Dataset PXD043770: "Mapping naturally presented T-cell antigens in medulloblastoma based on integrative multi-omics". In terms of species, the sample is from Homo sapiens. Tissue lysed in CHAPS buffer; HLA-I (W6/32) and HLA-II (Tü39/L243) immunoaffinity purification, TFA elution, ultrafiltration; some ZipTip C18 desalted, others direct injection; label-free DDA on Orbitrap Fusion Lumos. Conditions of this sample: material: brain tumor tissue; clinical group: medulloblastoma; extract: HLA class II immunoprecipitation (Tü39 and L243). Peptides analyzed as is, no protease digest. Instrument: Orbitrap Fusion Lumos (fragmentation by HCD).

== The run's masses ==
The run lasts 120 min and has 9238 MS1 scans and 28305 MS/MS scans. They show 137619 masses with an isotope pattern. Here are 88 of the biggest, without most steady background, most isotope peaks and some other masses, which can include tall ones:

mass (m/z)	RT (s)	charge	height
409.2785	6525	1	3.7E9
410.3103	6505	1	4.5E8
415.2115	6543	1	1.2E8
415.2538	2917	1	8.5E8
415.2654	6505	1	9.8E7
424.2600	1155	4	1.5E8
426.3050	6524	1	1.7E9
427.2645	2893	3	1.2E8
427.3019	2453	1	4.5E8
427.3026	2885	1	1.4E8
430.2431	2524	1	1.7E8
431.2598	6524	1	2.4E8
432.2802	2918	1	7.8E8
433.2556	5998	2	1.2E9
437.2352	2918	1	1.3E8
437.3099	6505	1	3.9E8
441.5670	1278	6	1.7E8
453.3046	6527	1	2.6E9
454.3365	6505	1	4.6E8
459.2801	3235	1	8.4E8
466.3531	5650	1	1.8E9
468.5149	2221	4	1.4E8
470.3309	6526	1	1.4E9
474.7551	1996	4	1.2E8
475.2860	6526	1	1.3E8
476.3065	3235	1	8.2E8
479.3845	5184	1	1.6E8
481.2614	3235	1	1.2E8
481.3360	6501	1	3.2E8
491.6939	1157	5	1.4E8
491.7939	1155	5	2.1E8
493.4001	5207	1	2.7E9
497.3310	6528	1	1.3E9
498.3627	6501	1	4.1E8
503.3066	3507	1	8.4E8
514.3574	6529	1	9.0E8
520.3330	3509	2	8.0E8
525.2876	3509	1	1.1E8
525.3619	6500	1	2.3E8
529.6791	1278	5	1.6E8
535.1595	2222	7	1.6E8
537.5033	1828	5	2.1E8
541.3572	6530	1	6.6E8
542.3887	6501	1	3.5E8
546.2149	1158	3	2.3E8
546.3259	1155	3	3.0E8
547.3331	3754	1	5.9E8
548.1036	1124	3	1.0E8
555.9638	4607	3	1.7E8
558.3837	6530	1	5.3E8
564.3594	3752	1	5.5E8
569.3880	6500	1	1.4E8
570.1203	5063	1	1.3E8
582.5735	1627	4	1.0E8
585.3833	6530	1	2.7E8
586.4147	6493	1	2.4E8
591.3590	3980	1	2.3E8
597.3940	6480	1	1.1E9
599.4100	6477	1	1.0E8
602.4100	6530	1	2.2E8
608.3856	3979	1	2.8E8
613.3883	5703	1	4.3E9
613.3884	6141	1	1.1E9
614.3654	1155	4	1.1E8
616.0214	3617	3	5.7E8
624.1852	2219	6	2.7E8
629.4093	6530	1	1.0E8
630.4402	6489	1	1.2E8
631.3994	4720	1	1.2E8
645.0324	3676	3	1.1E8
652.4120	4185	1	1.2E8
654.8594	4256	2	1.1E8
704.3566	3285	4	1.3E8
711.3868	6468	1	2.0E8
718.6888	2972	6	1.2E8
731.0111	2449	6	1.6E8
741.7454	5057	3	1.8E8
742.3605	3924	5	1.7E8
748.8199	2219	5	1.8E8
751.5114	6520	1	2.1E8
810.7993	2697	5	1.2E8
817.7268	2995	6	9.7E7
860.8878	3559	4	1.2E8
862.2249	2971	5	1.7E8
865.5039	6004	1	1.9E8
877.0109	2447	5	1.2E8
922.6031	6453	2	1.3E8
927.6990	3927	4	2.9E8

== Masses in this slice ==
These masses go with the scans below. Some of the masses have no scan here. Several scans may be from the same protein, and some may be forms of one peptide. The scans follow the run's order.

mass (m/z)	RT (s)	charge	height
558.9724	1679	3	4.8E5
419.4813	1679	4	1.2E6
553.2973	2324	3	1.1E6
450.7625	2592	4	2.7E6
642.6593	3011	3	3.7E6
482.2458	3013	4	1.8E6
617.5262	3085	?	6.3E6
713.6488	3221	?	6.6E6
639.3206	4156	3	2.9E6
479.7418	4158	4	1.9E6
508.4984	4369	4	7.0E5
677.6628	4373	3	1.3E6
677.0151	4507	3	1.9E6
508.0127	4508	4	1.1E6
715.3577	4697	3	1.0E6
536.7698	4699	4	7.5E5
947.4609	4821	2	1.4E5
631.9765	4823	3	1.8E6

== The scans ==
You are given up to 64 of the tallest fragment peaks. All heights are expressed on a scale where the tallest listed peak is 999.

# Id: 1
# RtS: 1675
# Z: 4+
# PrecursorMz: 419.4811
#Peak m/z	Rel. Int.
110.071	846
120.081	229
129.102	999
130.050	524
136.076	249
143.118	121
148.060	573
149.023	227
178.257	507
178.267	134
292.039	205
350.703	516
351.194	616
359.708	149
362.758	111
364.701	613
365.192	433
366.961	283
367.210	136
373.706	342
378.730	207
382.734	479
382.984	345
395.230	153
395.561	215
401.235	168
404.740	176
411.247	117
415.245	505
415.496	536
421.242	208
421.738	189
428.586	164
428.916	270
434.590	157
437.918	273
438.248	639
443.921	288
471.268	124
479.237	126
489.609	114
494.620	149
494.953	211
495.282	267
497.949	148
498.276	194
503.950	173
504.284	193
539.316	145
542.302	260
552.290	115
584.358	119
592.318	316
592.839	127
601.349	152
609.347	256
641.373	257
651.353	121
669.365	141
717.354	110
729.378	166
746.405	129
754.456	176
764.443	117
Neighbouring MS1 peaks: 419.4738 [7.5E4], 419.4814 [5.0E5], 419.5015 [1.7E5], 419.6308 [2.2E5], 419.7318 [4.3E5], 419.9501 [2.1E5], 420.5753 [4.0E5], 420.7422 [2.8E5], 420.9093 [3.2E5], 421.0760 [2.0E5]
Interpreted peaks: [(148.06, "y_1 +E"), (717.35, "y_6"), (609.35, "b_5"), (746.41, "b_6 +H"), (373.71, "b_6^2+"), (601.35, "b_10^2+"), (401.24, "b_10^3+"), (443.92, "b_11^3+ +Q"), (130.05, "y_1-H2O"), (365.19, "b_3-NH3"), (479.24, "b_4-NH3"), (592.32, "b_5-NH3"), (729.38, "b_6-NH3"), (364.70, "b_6-H2O^2+"), (421.24, "b_7-H2O^2+"), (421.74, "b_7-NH3^2+"), (471.27, "b_8-NH3^2+"), (592.84, "b_10-NH3^2+"), (110.07, "imm(H)")]
Putative peptide: QPRNLHLVSRQPTE (confidence 90%)
From: Tyrosine-protein kinase receptor UFO (AXL, P30530)

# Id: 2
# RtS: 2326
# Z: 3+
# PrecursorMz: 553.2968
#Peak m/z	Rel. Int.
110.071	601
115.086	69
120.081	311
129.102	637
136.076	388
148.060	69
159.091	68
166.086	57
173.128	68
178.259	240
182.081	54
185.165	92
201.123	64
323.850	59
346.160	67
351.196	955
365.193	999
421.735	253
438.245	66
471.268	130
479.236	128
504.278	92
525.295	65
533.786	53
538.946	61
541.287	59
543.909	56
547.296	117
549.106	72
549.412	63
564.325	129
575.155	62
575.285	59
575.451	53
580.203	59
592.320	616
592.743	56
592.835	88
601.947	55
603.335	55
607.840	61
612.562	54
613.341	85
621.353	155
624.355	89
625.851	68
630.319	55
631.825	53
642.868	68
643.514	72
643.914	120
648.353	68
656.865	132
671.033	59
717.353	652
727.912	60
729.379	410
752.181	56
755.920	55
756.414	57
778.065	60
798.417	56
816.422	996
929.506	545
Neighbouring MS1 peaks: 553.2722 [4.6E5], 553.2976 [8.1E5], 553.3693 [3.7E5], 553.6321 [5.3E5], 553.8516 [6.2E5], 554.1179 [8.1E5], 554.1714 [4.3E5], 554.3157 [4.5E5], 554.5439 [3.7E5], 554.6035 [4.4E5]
Against scan 1, this peptide measures about 17.03 Da lighter. Shared peaks include that scan's y_1 and y_6. Shifted by that mass, divided by the ion's charge: that scan's b_5 to 592.32, b_6 to 729.38, b_10^2+ to 592.84.
Interpreted peaks: [(148.06, "y_1 +E"), (346.16, "y_3 +PT"), (630.32, "y_5 +RQ"), (717.35, "y_6 +S"), (816.42, "y_7 +V"), (929.51, "y_8 +L"), (533.79, "y_9^2+ +H"), (365.19, "b_3 +[Gln->pyro-Glu]-QPR"), (479.24, "b_4 +N"), (592.32, "b_5 +L"), (729.38, "b_6 +H"), (421.74, "b_7^2+ +L"), (471.27, "b_8^2+ +V"), (592.84, "b_10^2+ +SR"), (656.87, "b_11^2+ +Q"), (755.92, "b_13^2+ +PT"), (798.42, "y_7-H2O"), (648.35, "b_11-NH3^2+"), (564.33, "a_5"), (547.30, "precursor-H2O^3+"), (110.07, "imm(H)")]
Putative peptide: [Gln->pyro-Glu]-QPRNLHLVSRQPTE (confidence 99%)
From: Tyrosine-protein kinase receptor UFO (AXL, P30530)

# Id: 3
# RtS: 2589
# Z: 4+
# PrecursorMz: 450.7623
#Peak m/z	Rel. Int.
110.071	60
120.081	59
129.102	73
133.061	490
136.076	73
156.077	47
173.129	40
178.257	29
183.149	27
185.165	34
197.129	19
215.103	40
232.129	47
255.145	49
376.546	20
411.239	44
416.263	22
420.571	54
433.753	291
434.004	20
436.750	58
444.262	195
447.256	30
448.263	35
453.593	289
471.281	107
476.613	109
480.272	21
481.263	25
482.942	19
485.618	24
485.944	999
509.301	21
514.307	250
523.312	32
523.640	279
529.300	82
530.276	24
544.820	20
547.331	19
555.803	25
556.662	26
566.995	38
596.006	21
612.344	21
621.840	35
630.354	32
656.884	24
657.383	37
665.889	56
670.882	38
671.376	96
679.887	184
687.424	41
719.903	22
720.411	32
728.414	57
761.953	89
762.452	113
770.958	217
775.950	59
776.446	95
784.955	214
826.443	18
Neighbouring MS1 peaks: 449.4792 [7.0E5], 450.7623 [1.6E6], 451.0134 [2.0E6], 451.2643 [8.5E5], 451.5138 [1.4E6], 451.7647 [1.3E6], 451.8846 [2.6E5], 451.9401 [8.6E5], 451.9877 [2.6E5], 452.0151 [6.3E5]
Interpreted peaks: [(133.06, "y_1 +N"), (232.13, "y_2 +V"), (481.26, "b_8^2+"), (630.35, "b_11^2+ +RAA"), (420.57, "b_11^3+"), (679.89, "b_12^2+ +V"), (453.59, "b_12^3+"), (728.41, "b_13^2+ +P"), (485.94, "b_13^3+"), (784.96, "b_14^2+ +I"), (523.64, "b_14^3+"), (556.66, "b_15^3+ +V"), (215.10, "y_2-NH3"), (621.84, "b_11-NH3^2+"), (670.88, "b_12-H2O^2+"), (671.38, "b_12-NH3^2+"), (719.90, "b_13-NH3^2+"), (775.95, "b_14-H2O^2+"), (776.45, "b_14-NH3^2+"), (197.13, "internal-VP"), (136.08, "imm(Y)"), (720.41, "b_13-NH3^2+ isotope")]
Putative peptide: YSIVRRADRAAVPIVN (confidence 90%)
From: Collagen alpha-1(XVIII) chain (COL18A1, P39060)

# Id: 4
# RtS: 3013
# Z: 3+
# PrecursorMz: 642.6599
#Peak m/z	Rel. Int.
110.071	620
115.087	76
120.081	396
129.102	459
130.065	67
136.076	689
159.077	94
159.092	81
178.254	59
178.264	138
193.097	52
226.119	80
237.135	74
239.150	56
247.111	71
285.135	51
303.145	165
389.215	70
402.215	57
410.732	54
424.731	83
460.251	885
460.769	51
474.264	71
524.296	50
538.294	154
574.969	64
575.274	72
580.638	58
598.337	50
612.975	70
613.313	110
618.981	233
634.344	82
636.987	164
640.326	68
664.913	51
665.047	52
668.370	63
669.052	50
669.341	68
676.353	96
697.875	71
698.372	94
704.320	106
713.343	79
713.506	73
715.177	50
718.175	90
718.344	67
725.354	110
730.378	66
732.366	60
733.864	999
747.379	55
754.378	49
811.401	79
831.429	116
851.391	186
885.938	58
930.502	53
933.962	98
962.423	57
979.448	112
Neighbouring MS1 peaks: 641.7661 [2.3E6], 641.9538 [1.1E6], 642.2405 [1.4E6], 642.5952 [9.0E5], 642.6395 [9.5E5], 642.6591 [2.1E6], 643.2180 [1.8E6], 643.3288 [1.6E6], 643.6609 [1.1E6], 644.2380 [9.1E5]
Interpreted peaks: [(460.25, "y_4"), (575.27, "y_5 +D"), (704.32, "y_6 +E"), (851.39, "y_7 +F"), (979.45, "y_8 +Q"), (424.73, "b_7^2+"), (474.26, "b_8^2+ +V"), (538.29, "b_9^2+ +Q"), (676.35, "b_11^2+ +FE"), (733.86, "b_12^2+ +D"), (962.42, "y_8-NH3"), (237.14, "b_2-NH3"), (831.43, "b_7-NH3"), (930.50, "b_8-NH3"), (725.35, "b_12-NH3^2+"), (636.99, "precursor-NH3^3+"), (120.08, "imm(F)"), (136.08, "imm(Y)")]
Putative peptide: RPRGFAYVQFEDVRDA (confidence 90%)
From: Serine/arginine-rich splicing factor 10 (SRSF10, O75494) (or a close relative)

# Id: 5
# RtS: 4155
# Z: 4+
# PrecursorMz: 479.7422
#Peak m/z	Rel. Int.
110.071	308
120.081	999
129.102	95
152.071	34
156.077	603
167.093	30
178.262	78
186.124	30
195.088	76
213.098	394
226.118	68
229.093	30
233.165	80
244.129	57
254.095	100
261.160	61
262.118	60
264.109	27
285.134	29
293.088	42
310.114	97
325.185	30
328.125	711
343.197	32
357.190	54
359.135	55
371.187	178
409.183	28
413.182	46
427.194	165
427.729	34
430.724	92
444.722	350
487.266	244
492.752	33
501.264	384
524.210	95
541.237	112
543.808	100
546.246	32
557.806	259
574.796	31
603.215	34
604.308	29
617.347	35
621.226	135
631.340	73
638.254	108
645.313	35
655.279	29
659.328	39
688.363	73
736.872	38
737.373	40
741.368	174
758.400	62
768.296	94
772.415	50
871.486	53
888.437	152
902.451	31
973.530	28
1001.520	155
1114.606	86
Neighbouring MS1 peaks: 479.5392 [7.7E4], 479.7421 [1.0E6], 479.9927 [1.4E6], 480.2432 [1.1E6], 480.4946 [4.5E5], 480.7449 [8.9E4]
Interpreted peaks: [(156.08, "y_1 +H"), (213.10, "y_2 +G"), (328.13, "y_3 +D"), (427.19, "y_4 +V"), (541.24, "y_5 +N"), (655.28, "y_6 +N"), (244.13, "b_2 +DK"), (343.20, "b_3 +V"), (604.31, "b_5 +NF"), (741.37, "b_6 +H"), (371.19, "b_6^2+"), (888.44, "b_7 +F"), (444.72, "b_7^2+"), (1001.52, "b_8 +I"), (501.26, "b_8^2+"), (1114.61, "b_9 +L"), (557.81, "b_9^2+"), (631.34, "b_10^2+ +F"), (688.36, "b_11^2+ +N"), (195.09, "y_2-H2O"), (310.11, "y_3-H2O"), (409.18, "y_4-H2O"), (524.21, "y_5-NH3"), (262.12, "y_5-H2O^2+"), (638.25, "y_6-NH3"), (226.12, "b_2-H2O"), (325.19, "b_3-H2O"), (492.75, "b_8-NH3^2+"), (736.87, "b_12-NH3^2+"), (973.53, "a_8"), (229.09, "internal-NN"), (233.17, "internal-FI-CO"), (261.16, "internal-FI"), (285.13, "internal-FH"), (546.25, "internal-NFHF"), (110.07, "imm(H)"), (120.08, "imm(F)"), (737.37, "b_12-NH3^2+ isotope")]
Putative peptide: DKVNFHFILFNNVDGH (confidence 98%)
From: Ubiquitin carboxyl-terminal hydrolase isozyme L1 (UCHL1, P09936)

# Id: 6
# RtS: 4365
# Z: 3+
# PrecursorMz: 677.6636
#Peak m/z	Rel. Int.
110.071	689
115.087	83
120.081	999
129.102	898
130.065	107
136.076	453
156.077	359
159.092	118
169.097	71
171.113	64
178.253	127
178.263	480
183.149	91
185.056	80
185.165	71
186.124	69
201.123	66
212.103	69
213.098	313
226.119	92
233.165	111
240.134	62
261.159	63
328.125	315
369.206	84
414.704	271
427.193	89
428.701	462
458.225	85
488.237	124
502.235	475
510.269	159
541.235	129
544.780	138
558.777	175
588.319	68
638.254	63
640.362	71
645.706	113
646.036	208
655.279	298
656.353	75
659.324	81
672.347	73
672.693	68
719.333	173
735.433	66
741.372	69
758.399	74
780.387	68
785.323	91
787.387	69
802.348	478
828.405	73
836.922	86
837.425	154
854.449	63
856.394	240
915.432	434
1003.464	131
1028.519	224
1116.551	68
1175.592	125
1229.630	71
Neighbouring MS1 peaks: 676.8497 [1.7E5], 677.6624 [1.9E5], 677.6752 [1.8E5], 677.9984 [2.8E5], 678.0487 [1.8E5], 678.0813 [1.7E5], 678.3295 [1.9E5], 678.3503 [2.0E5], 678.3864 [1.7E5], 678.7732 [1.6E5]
Relative to scan 5, this peptide measures about 115.03 Da heavier. Shared peaks include that scan's y_1, y_2, y_3, y_4, y_5 and y_6. Moved by the same mass, divided by the ion's charge: that scan's b_3 to 458.23 (b_4 here), b_5 to 719.33 (b_6 here), b_6 to 856.39 (b_7 here), b_6^2+ to 428.70 (b_7^2+ here), b_7 to 1003.46 (b_8 here).
Interpreted peaks: [(156.08, "y_1 +H"), (213.10, "y_2 +G"), (328.13, "y_3 +D"), (427.19, "y_4 +V"), (541.24, "y_5 +N"), (655.28, "y_6 +N"), (802.35, "y_7 +F"), (915.43, "y_8 +L"), (1028.52, "y_9 +I"), (1175.59, "y_10 +F"), (787.39, "y_13^2+ +NFH"), (836.92, "y_14^2+ +V"), (458.23, "b_4"), (719.33, "b_6 +NF"), (856.39, "b_7 +H"), (428.70, "b_7^2+"), (1003.46, "b_8 +F"), (502.24, "b_8^2+"), (1116.55, "b_9 +I"), (558.78, "b_9^2+"), (1229.63, "b_10 +L"), (638.25, "y_6-NH3"), (785.32, "y_7-NH3"), (828.41, "y_14-NH3^2+"), (233.17, "internal-FI-CO"), (261.16, "internal-FI"), (110.07, "imm(H)"), (120.08, "imm(F)"), (837.43, "y_14^2+ isotope")]
Putative peptide: DDKVNFHFILFNNVDGH (confidence 99%)
From: Ubiquitin carboxyl-terminal hydrolase isozyme L1 (UCHL1, P09936)

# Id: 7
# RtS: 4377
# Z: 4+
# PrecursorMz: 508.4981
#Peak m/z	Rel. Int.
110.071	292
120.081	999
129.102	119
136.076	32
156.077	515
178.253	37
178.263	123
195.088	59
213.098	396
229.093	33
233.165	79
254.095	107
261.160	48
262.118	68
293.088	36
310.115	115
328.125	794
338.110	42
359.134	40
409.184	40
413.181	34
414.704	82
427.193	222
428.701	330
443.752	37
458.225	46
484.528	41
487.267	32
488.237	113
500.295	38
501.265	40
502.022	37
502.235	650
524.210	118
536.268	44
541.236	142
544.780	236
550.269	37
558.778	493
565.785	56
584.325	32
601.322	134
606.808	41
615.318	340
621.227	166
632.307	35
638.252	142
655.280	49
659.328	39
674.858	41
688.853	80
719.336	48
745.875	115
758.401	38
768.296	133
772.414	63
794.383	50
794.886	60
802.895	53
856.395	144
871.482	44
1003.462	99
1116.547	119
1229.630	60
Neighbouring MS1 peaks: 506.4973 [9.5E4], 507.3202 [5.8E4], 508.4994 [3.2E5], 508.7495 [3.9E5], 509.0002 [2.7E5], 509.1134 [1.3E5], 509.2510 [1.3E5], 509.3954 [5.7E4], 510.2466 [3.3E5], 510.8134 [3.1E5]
The same neutral mass as scan 6, in a different charge state and at about the same time. The peaks in common include scan 6's b_9^2+, b_10, y_1, y_2, y_3, y_4, y_5 and y_6.
Interpreted peaks: [(156.08, "y_1 +H"), (213.10, "y_2 +G"), (328.13, "y_3 +D"), (427.19, "y_4 +V"), (541.24, "y_5 +N"), (655.28, "y_6 +N"), (458.23, "b_4"), (719.34, "b_6 +NF"), (856.40, "b_7 +H"), (428.70, "b_7^2+"), (1003.46, "b_8 +F"), (502.24, "b_8^2+"), (1116.55, "b_9 +I"), (558.78, "b_9^2+"), (1229.63, "b_10 +L"), (615.32, "b_10^2+"), (688.85, "b_11^2+ +F"), (745.88, "b_12^2+ +N"), (802.90, "b_13^2+ +N"), (195.09, "y_2-H2O"), (310.12, "y_3-H2O"), (409.18, "y_4-H2O"), (524.21, "y_5-NH3"), (262.12, "y_5-H2O^2+"), (638.25, "y_6-NH3"), (550.27, "b_9-NH3^2+"), (606.81, "b_10-NH3^2+"), (794.38, "b_13-NH3^2+"), (229.09, "internal-NN"), (233.17, "internal-FI-CO"), (261.16, "internal-FI"), (110.07, "imm(H)"), (120.08, "imm(F)"), (794.89, "b_13-NH3^2+ isotope")]
Putative peptide: DDKVNFHFILFNNVDGH (confidence 99%)
From: Ubiquitin carboxyl-terminal hydrolase isozyme L1 (UCHL1, P09936)

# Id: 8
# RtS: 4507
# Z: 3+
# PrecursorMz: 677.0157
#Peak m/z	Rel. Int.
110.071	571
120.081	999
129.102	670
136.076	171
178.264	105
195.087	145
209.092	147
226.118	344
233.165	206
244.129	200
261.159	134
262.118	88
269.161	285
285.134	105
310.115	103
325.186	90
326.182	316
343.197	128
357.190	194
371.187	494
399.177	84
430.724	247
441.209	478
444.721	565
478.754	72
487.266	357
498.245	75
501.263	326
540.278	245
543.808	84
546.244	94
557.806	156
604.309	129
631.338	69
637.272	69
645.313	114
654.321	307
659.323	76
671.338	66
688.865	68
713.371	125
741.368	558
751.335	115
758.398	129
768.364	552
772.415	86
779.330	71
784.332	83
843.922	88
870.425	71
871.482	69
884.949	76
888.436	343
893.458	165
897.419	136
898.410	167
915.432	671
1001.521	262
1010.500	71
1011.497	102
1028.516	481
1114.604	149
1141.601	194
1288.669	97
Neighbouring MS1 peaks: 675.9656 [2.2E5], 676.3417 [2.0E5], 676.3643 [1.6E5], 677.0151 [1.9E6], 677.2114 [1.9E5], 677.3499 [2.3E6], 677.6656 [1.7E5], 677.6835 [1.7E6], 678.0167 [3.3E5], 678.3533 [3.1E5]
Relative to scan 5, this peptide measures about 113.09 Da heavier. The peaks in common include scan 5's b_6^2+, b_7, b_7^2+, b_8, b_8^2+, b_9, b_9^2+ and b_10^2+. Moved by the same mass: that scan's y_1 to 269.16 (y_2 here), y_2 to 326.18 (y_3 here), y_3 to 441.21 (y_4 here), y_4 to 540.28 (y_5 here), y_5 to 654.32 (y_6 here).
Interpreted peaks: [(269.16, "y_2 +HL"), (326.18, "y_3 +G"), (441.21, "y_4 +D"), (540.28, "y_5 +V"), (654.32, "y_6 +N"), (768.36, "y_7 +N"), (915.43, "y_8 +F"), (1028.52, "y_9 +L"), (1141.60, "y_10 +I"), (1288.67, "y_11 +F"), (713.37, "y_12^2+ +H"), (843.92, "y_14^2+ +NF"), (893.46, "y_15^2+ +V"), (244.13, "b_2 +DK"), (343.20, "b_3 +V"), (604.31, "b_5 +NF"), (741.37, "b_6 +H"), (371.19, "b_6^2+"), (888.44, "b_7 +F"), (444.72, "b_7^2+"), (1001.52, "b_8 +I"), (501.26, "b_8^2+"), (1114.60, "b_9 +L"), (557.81, "b_9^2+"), (631.34, "b_10^2+ +F"), (751.34, "y_7-NH3"), (897.42, "y_8-H2O"), (898.41, "y_8-NH3"), (1010.50, "y_9-H2O"), (1011.50, "y_9-NH3"), (884.95, "y_15-NH3^2+"), (226.12, "b_2-H2O"), (325.19, "b_3-H2O"), (870.43, "b_7-H2O"), (671.34, "precursor-NH3^3+"), (195.09, "internal-GH"), (233.17, "internal-FI-CO"), (261.16, "internal-FI"), (262.12, "internal-NF"), (285.13, "internal-FH"), (310.12, "internal-DGH"), (399.18, "internal-NFH"), (498.25, "internal-VNFH"), (546.24, "internal-NFHF"), (110.07, "imm(H)"), (120.08, "imm(F)")]
Putative peptide: DKVNFHFILFNNVDGHL (confidence 99%)
From: Ubiquitin carboxyl-terminal hydrolase isozyme L1 (UCHL1, P09936)

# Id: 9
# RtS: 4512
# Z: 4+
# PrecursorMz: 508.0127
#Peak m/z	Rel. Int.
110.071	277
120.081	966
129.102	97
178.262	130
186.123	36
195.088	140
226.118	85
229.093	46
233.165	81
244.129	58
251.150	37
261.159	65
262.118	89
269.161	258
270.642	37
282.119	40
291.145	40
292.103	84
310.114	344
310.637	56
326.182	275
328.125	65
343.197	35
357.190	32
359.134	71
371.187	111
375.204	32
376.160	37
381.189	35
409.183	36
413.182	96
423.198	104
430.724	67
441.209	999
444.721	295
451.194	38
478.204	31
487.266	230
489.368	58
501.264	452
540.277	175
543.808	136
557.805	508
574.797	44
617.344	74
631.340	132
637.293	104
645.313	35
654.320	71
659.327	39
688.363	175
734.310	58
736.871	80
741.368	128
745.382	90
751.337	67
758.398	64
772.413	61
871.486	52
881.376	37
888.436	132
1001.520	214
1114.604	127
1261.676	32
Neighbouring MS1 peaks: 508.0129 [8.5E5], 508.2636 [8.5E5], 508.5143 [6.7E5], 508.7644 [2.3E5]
Same neutral mass as scan 8, at another charge and at about the same time. The peaks in common include that scan's b_9, b_9^2+, b_10^2+, y_2, y_3, y_4, y_5 and y_6.
Interpreted peaks: [(269.16, "y_2 +HL"), (326.18, "y_3 +G"), (441.21, "y_4 +D"), (540.28, "y_5 +V"), (270.64, "y_5^2+"), (654.32, "y_6 +N"), (244.13, "b_2 +DK"), (343.20, "b_3 +V"), (741.37, "b_6 +NFH"), (371.19, "b_6^2+"), (888.44, "b_7 +F"), (444.72, "b_7^2+"), (1001.52, "b_8 +I"), (501.26, "b_8^2+"), (1114.60, "b_9 +L"), (557.81, "b_9^2+"), (1261.68, "b_10 +F"), (631.34, "b_10^2+"), (688.36, "b_11^2+ +N"), (745.38, "b_12^2+ +N"), (251.15, "y_2-H2O"), (423.20, "y_4-H2O"), (637.29, "y_6-NH3"), (751.34, "y_7-NH3"), (226.12, "b_2-H2O"), (736.87, "b_12-NH3^2+"), (195.09, "internal-GH"), (229.09, "internal-NN"), (233.17, "internal-FI-CO"), (261.16, "internal-FI"), (262.12, "internal-NF"), (310.11, "internal-DGH"), (375.20, "internal-LFN"), (376.16, "internal-FNN"), (409.18, "internal-VDGH"), (110.07, "imm(H)"), (120.08, "imm(F)")]
Putative peptide: DKVNFHFILFNNVDGHL (confidence 98%)
From: Ubiquitin carboxyl-terminal hydrolase isozyme L1 (UCHL1, P09936)

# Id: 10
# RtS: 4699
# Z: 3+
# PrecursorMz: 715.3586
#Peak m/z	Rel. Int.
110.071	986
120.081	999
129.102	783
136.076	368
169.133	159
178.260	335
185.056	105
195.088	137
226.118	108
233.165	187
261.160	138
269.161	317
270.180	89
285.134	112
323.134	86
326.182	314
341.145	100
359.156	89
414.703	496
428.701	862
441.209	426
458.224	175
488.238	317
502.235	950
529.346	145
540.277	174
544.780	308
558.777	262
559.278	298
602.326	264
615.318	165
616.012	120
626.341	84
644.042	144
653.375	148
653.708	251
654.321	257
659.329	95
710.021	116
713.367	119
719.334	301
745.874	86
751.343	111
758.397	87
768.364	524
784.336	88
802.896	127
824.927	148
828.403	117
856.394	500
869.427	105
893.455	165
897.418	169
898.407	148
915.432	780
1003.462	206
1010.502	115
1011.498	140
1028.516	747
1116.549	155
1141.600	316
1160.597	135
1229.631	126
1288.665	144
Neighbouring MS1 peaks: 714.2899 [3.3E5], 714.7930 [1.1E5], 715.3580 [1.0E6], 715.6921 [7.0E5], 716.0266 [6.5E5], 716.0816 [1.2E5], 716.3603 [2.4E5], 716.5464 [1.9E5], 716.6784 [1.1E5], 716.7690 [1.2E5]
Compared with scan 6, this peptide measures about 113.09 Da heavier. Shared peaks include scan 6's b_6, b_7, b_7^2+, b_8, b_8^2+, b_9, b_9^2+ and b_10. Moved by the same mass: scan 6's y_1 to 269.16 (y_2 here), y_2 to 326.18 (y_3 here), y_3 to 441.21 (y_4 here), y_4 to 540.28 (y_5 here), y_5 to 654.32 (y_6 here).
Interpreted peaks: [(269.16, "y_2 +HL"), (326.18, "y_3 +G"), (441.21, "y_4 +D"), (540.28, "y_5 +V"), (654.32, "y_6 +N"), (768.36, "y_7 +N"), (915.43, "y_8 +F"), (1028.52, "y_9 +L"), (1141.60, "y_10 +I"), (1288.67, "y_11 +F"), (713.37, "y_12^2+ +H"), (893.46, "y_15^2+ +VNF"), (359.16, "b_3 +DDK"), (458.22, "b_4 +V"), (719.33, "b_6 +NF"), (856.39, "b_7 +H"), (428.70, "b_7^2+"), (1003.46, "b_8 +F"), (502.24, "b_8^2+"), (1116.55, "b_9 +I"), (558.78, "b_9^2+"), (1229.63, "b_10 +L"), (615.32, "b_10^2+"), (745.87, "b_12^2+ +FN"), (802.90, "b_13^2+ +N"), (751.34, "y_7-NH3"), (897.42, "y_8-H2O"), (898.41, "y_8-NH3"), (1010.50, "y_9-H2O"), (1011.50, "y_9-NH3"), (341.15, "b_3-H2O"), (828.40, "a_7"), (195.09, "internal-GH"), (233.17, "internal-FI-CO"), (261.16, "internal-FI"), (285.13, "internal-FH"), (110.07, "imm(H)"), (120.08, "imm(F)"), (559.28, "b_9^2+ isotope")]
Putative peptide: DDKVNFHFILFNNVDGHL (confidence 99%)
From: Ubiquitin carboxyl-terminal hydrolase isozyme L1 (UCHL1, P09936)

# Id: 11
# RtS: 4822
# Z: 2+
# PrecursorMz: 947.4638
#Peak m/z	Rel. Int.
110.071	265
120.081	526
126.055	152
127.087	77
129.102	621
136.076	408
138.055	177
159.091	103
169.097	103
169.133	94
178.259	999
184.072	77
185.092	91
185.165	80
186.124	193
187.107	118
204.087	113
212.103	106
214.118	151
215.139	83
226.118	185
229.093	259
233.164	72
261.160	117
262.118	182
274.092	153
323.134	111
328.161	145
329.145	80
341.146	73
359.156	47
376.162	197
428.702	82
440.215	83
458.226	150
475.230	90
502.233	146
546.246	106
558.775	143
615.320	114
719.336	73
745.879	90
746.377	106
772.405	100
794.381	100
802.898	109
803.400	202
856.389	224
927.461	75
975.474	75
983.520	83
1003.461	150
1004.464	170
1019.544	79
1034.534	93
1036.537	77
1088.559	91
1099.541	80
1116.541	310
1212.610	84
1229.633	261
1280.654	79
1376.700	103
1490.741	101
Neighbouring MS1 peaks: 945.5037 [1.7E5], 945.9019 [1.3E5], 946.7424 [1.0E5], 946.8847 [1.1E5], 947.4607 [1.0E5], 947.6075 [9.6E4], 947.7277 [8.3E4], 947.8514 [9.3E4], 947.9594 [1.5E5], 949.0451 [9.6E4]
Compared with scan 7, the neutral mass is about 137.05 Da lighter. Recurring here: scan 7's b_8, b_8^2+, b_9, b_9^2+, b_10, b_10^2+, b_12^2+ and b_13^2+.
Interpreted peaks: [(359.16, "b_3 +DDK"), (458.23, "b_4 +V"), (719.34, "b_6 +NF"), (856.39, "b_7 +H"), (1003.46, "b_8 +F"), (502.23, "b_8^2+"), (1116.54, "b_9 +I"), (558.78, "b_9^2+"), (1229.63, "b_10 +L"), (615.32, "b_10^2+"), (1376.70, "b_11 +F"), (1490.74, "b_12 +N"), (745.88, "b_12^2+"), (802.90, "b_13^2+ +N"), (341.15, "b_3-H2O"), (440.22, "b_4-H2O"), (1212.61, "b_10-NH3"), (794.38, "b_13-NH3^2+"), (975.47, "a_8"), (1088.56, "a_9"), (328.16, "internal-NNV"), (329.15, "internal-NVD"), (376.16, "internal-FNN"), (475.23, "internal-FNNV"), (546.25, "internal-NFHF"), (110.07, "imm(H)"), (120.08, "imm(F)"), (746.38, "b_12^2+ isotope"), (803.40, "b_13^2+ isotope"), (1004.46, "b_8 isotope")]
Putative peptide: DDKVNFHFILFNNVDG (confidence 99%)
From: Ubiquitin carboxyl-terminal hydrolase isozyme L1 (UCHL1, P09936)

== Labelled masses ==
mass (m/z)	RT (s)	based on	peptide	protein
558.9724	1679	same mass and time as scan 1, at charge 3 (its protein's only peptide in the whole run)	QPRNLHLVSRQPTE	AXL (rests on one peptide)
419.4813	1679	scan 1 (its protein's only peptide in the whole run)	QPRNLHLVSRQPTE	AXL (rests on one peptide)
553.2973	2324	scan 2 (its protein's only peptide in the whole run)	[Gln->pyro-Glu]-QPRNLHLVSRQPTE	AXL (rests on one peptide)
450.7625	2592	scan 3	YSIVRRADRAAVPIVN	COL18A1
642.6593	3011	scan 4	RPRGFAYVQFEDVRDA	SRSF10 (or a close relative)
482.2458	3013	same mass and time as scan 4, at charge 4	RPRGFAYVQFEDVRDA	SRSF10 (or a close relative)
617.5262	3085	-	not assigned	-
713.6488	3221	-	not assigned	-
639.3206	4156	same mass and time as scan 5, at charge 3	DKVNFHFILFNNVDGH	UCHL1
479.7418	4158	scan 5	DKVNFHFILFNNVDGH	UCHL1
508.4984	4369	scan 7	DDKVNFHFILFNNVDGH	UCHL1
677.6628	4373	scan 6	DDKVNFHFILFNNVDGH	UCHL1
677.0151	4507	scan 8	DKVNFHFILFNNVDGHL	UCHL1
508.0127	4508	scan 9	DKVNFHFILFNNVDGHL	UCHL1
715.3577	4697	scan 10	DDKVNFHFILFNNVDGHL	UCHL1
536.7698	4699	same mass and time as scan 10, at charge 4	DDKVNFHFILFNNVDGHL	UCHL1
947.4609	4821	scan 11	DDKVNFHFILFNNVDG	UCHL1
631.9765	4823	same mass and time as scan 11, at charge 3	DDKVNFHFILFNNVDG	UCHL1

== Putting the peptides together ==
- Scans 5, 6, 7, 8, 9, 10 and 11: 5 peptides of Ubiquitin carboxyl-terminal hydrolase isozyme L1 (UCHL1, P09936). These scans cover residues 155-172 of its 223 residues.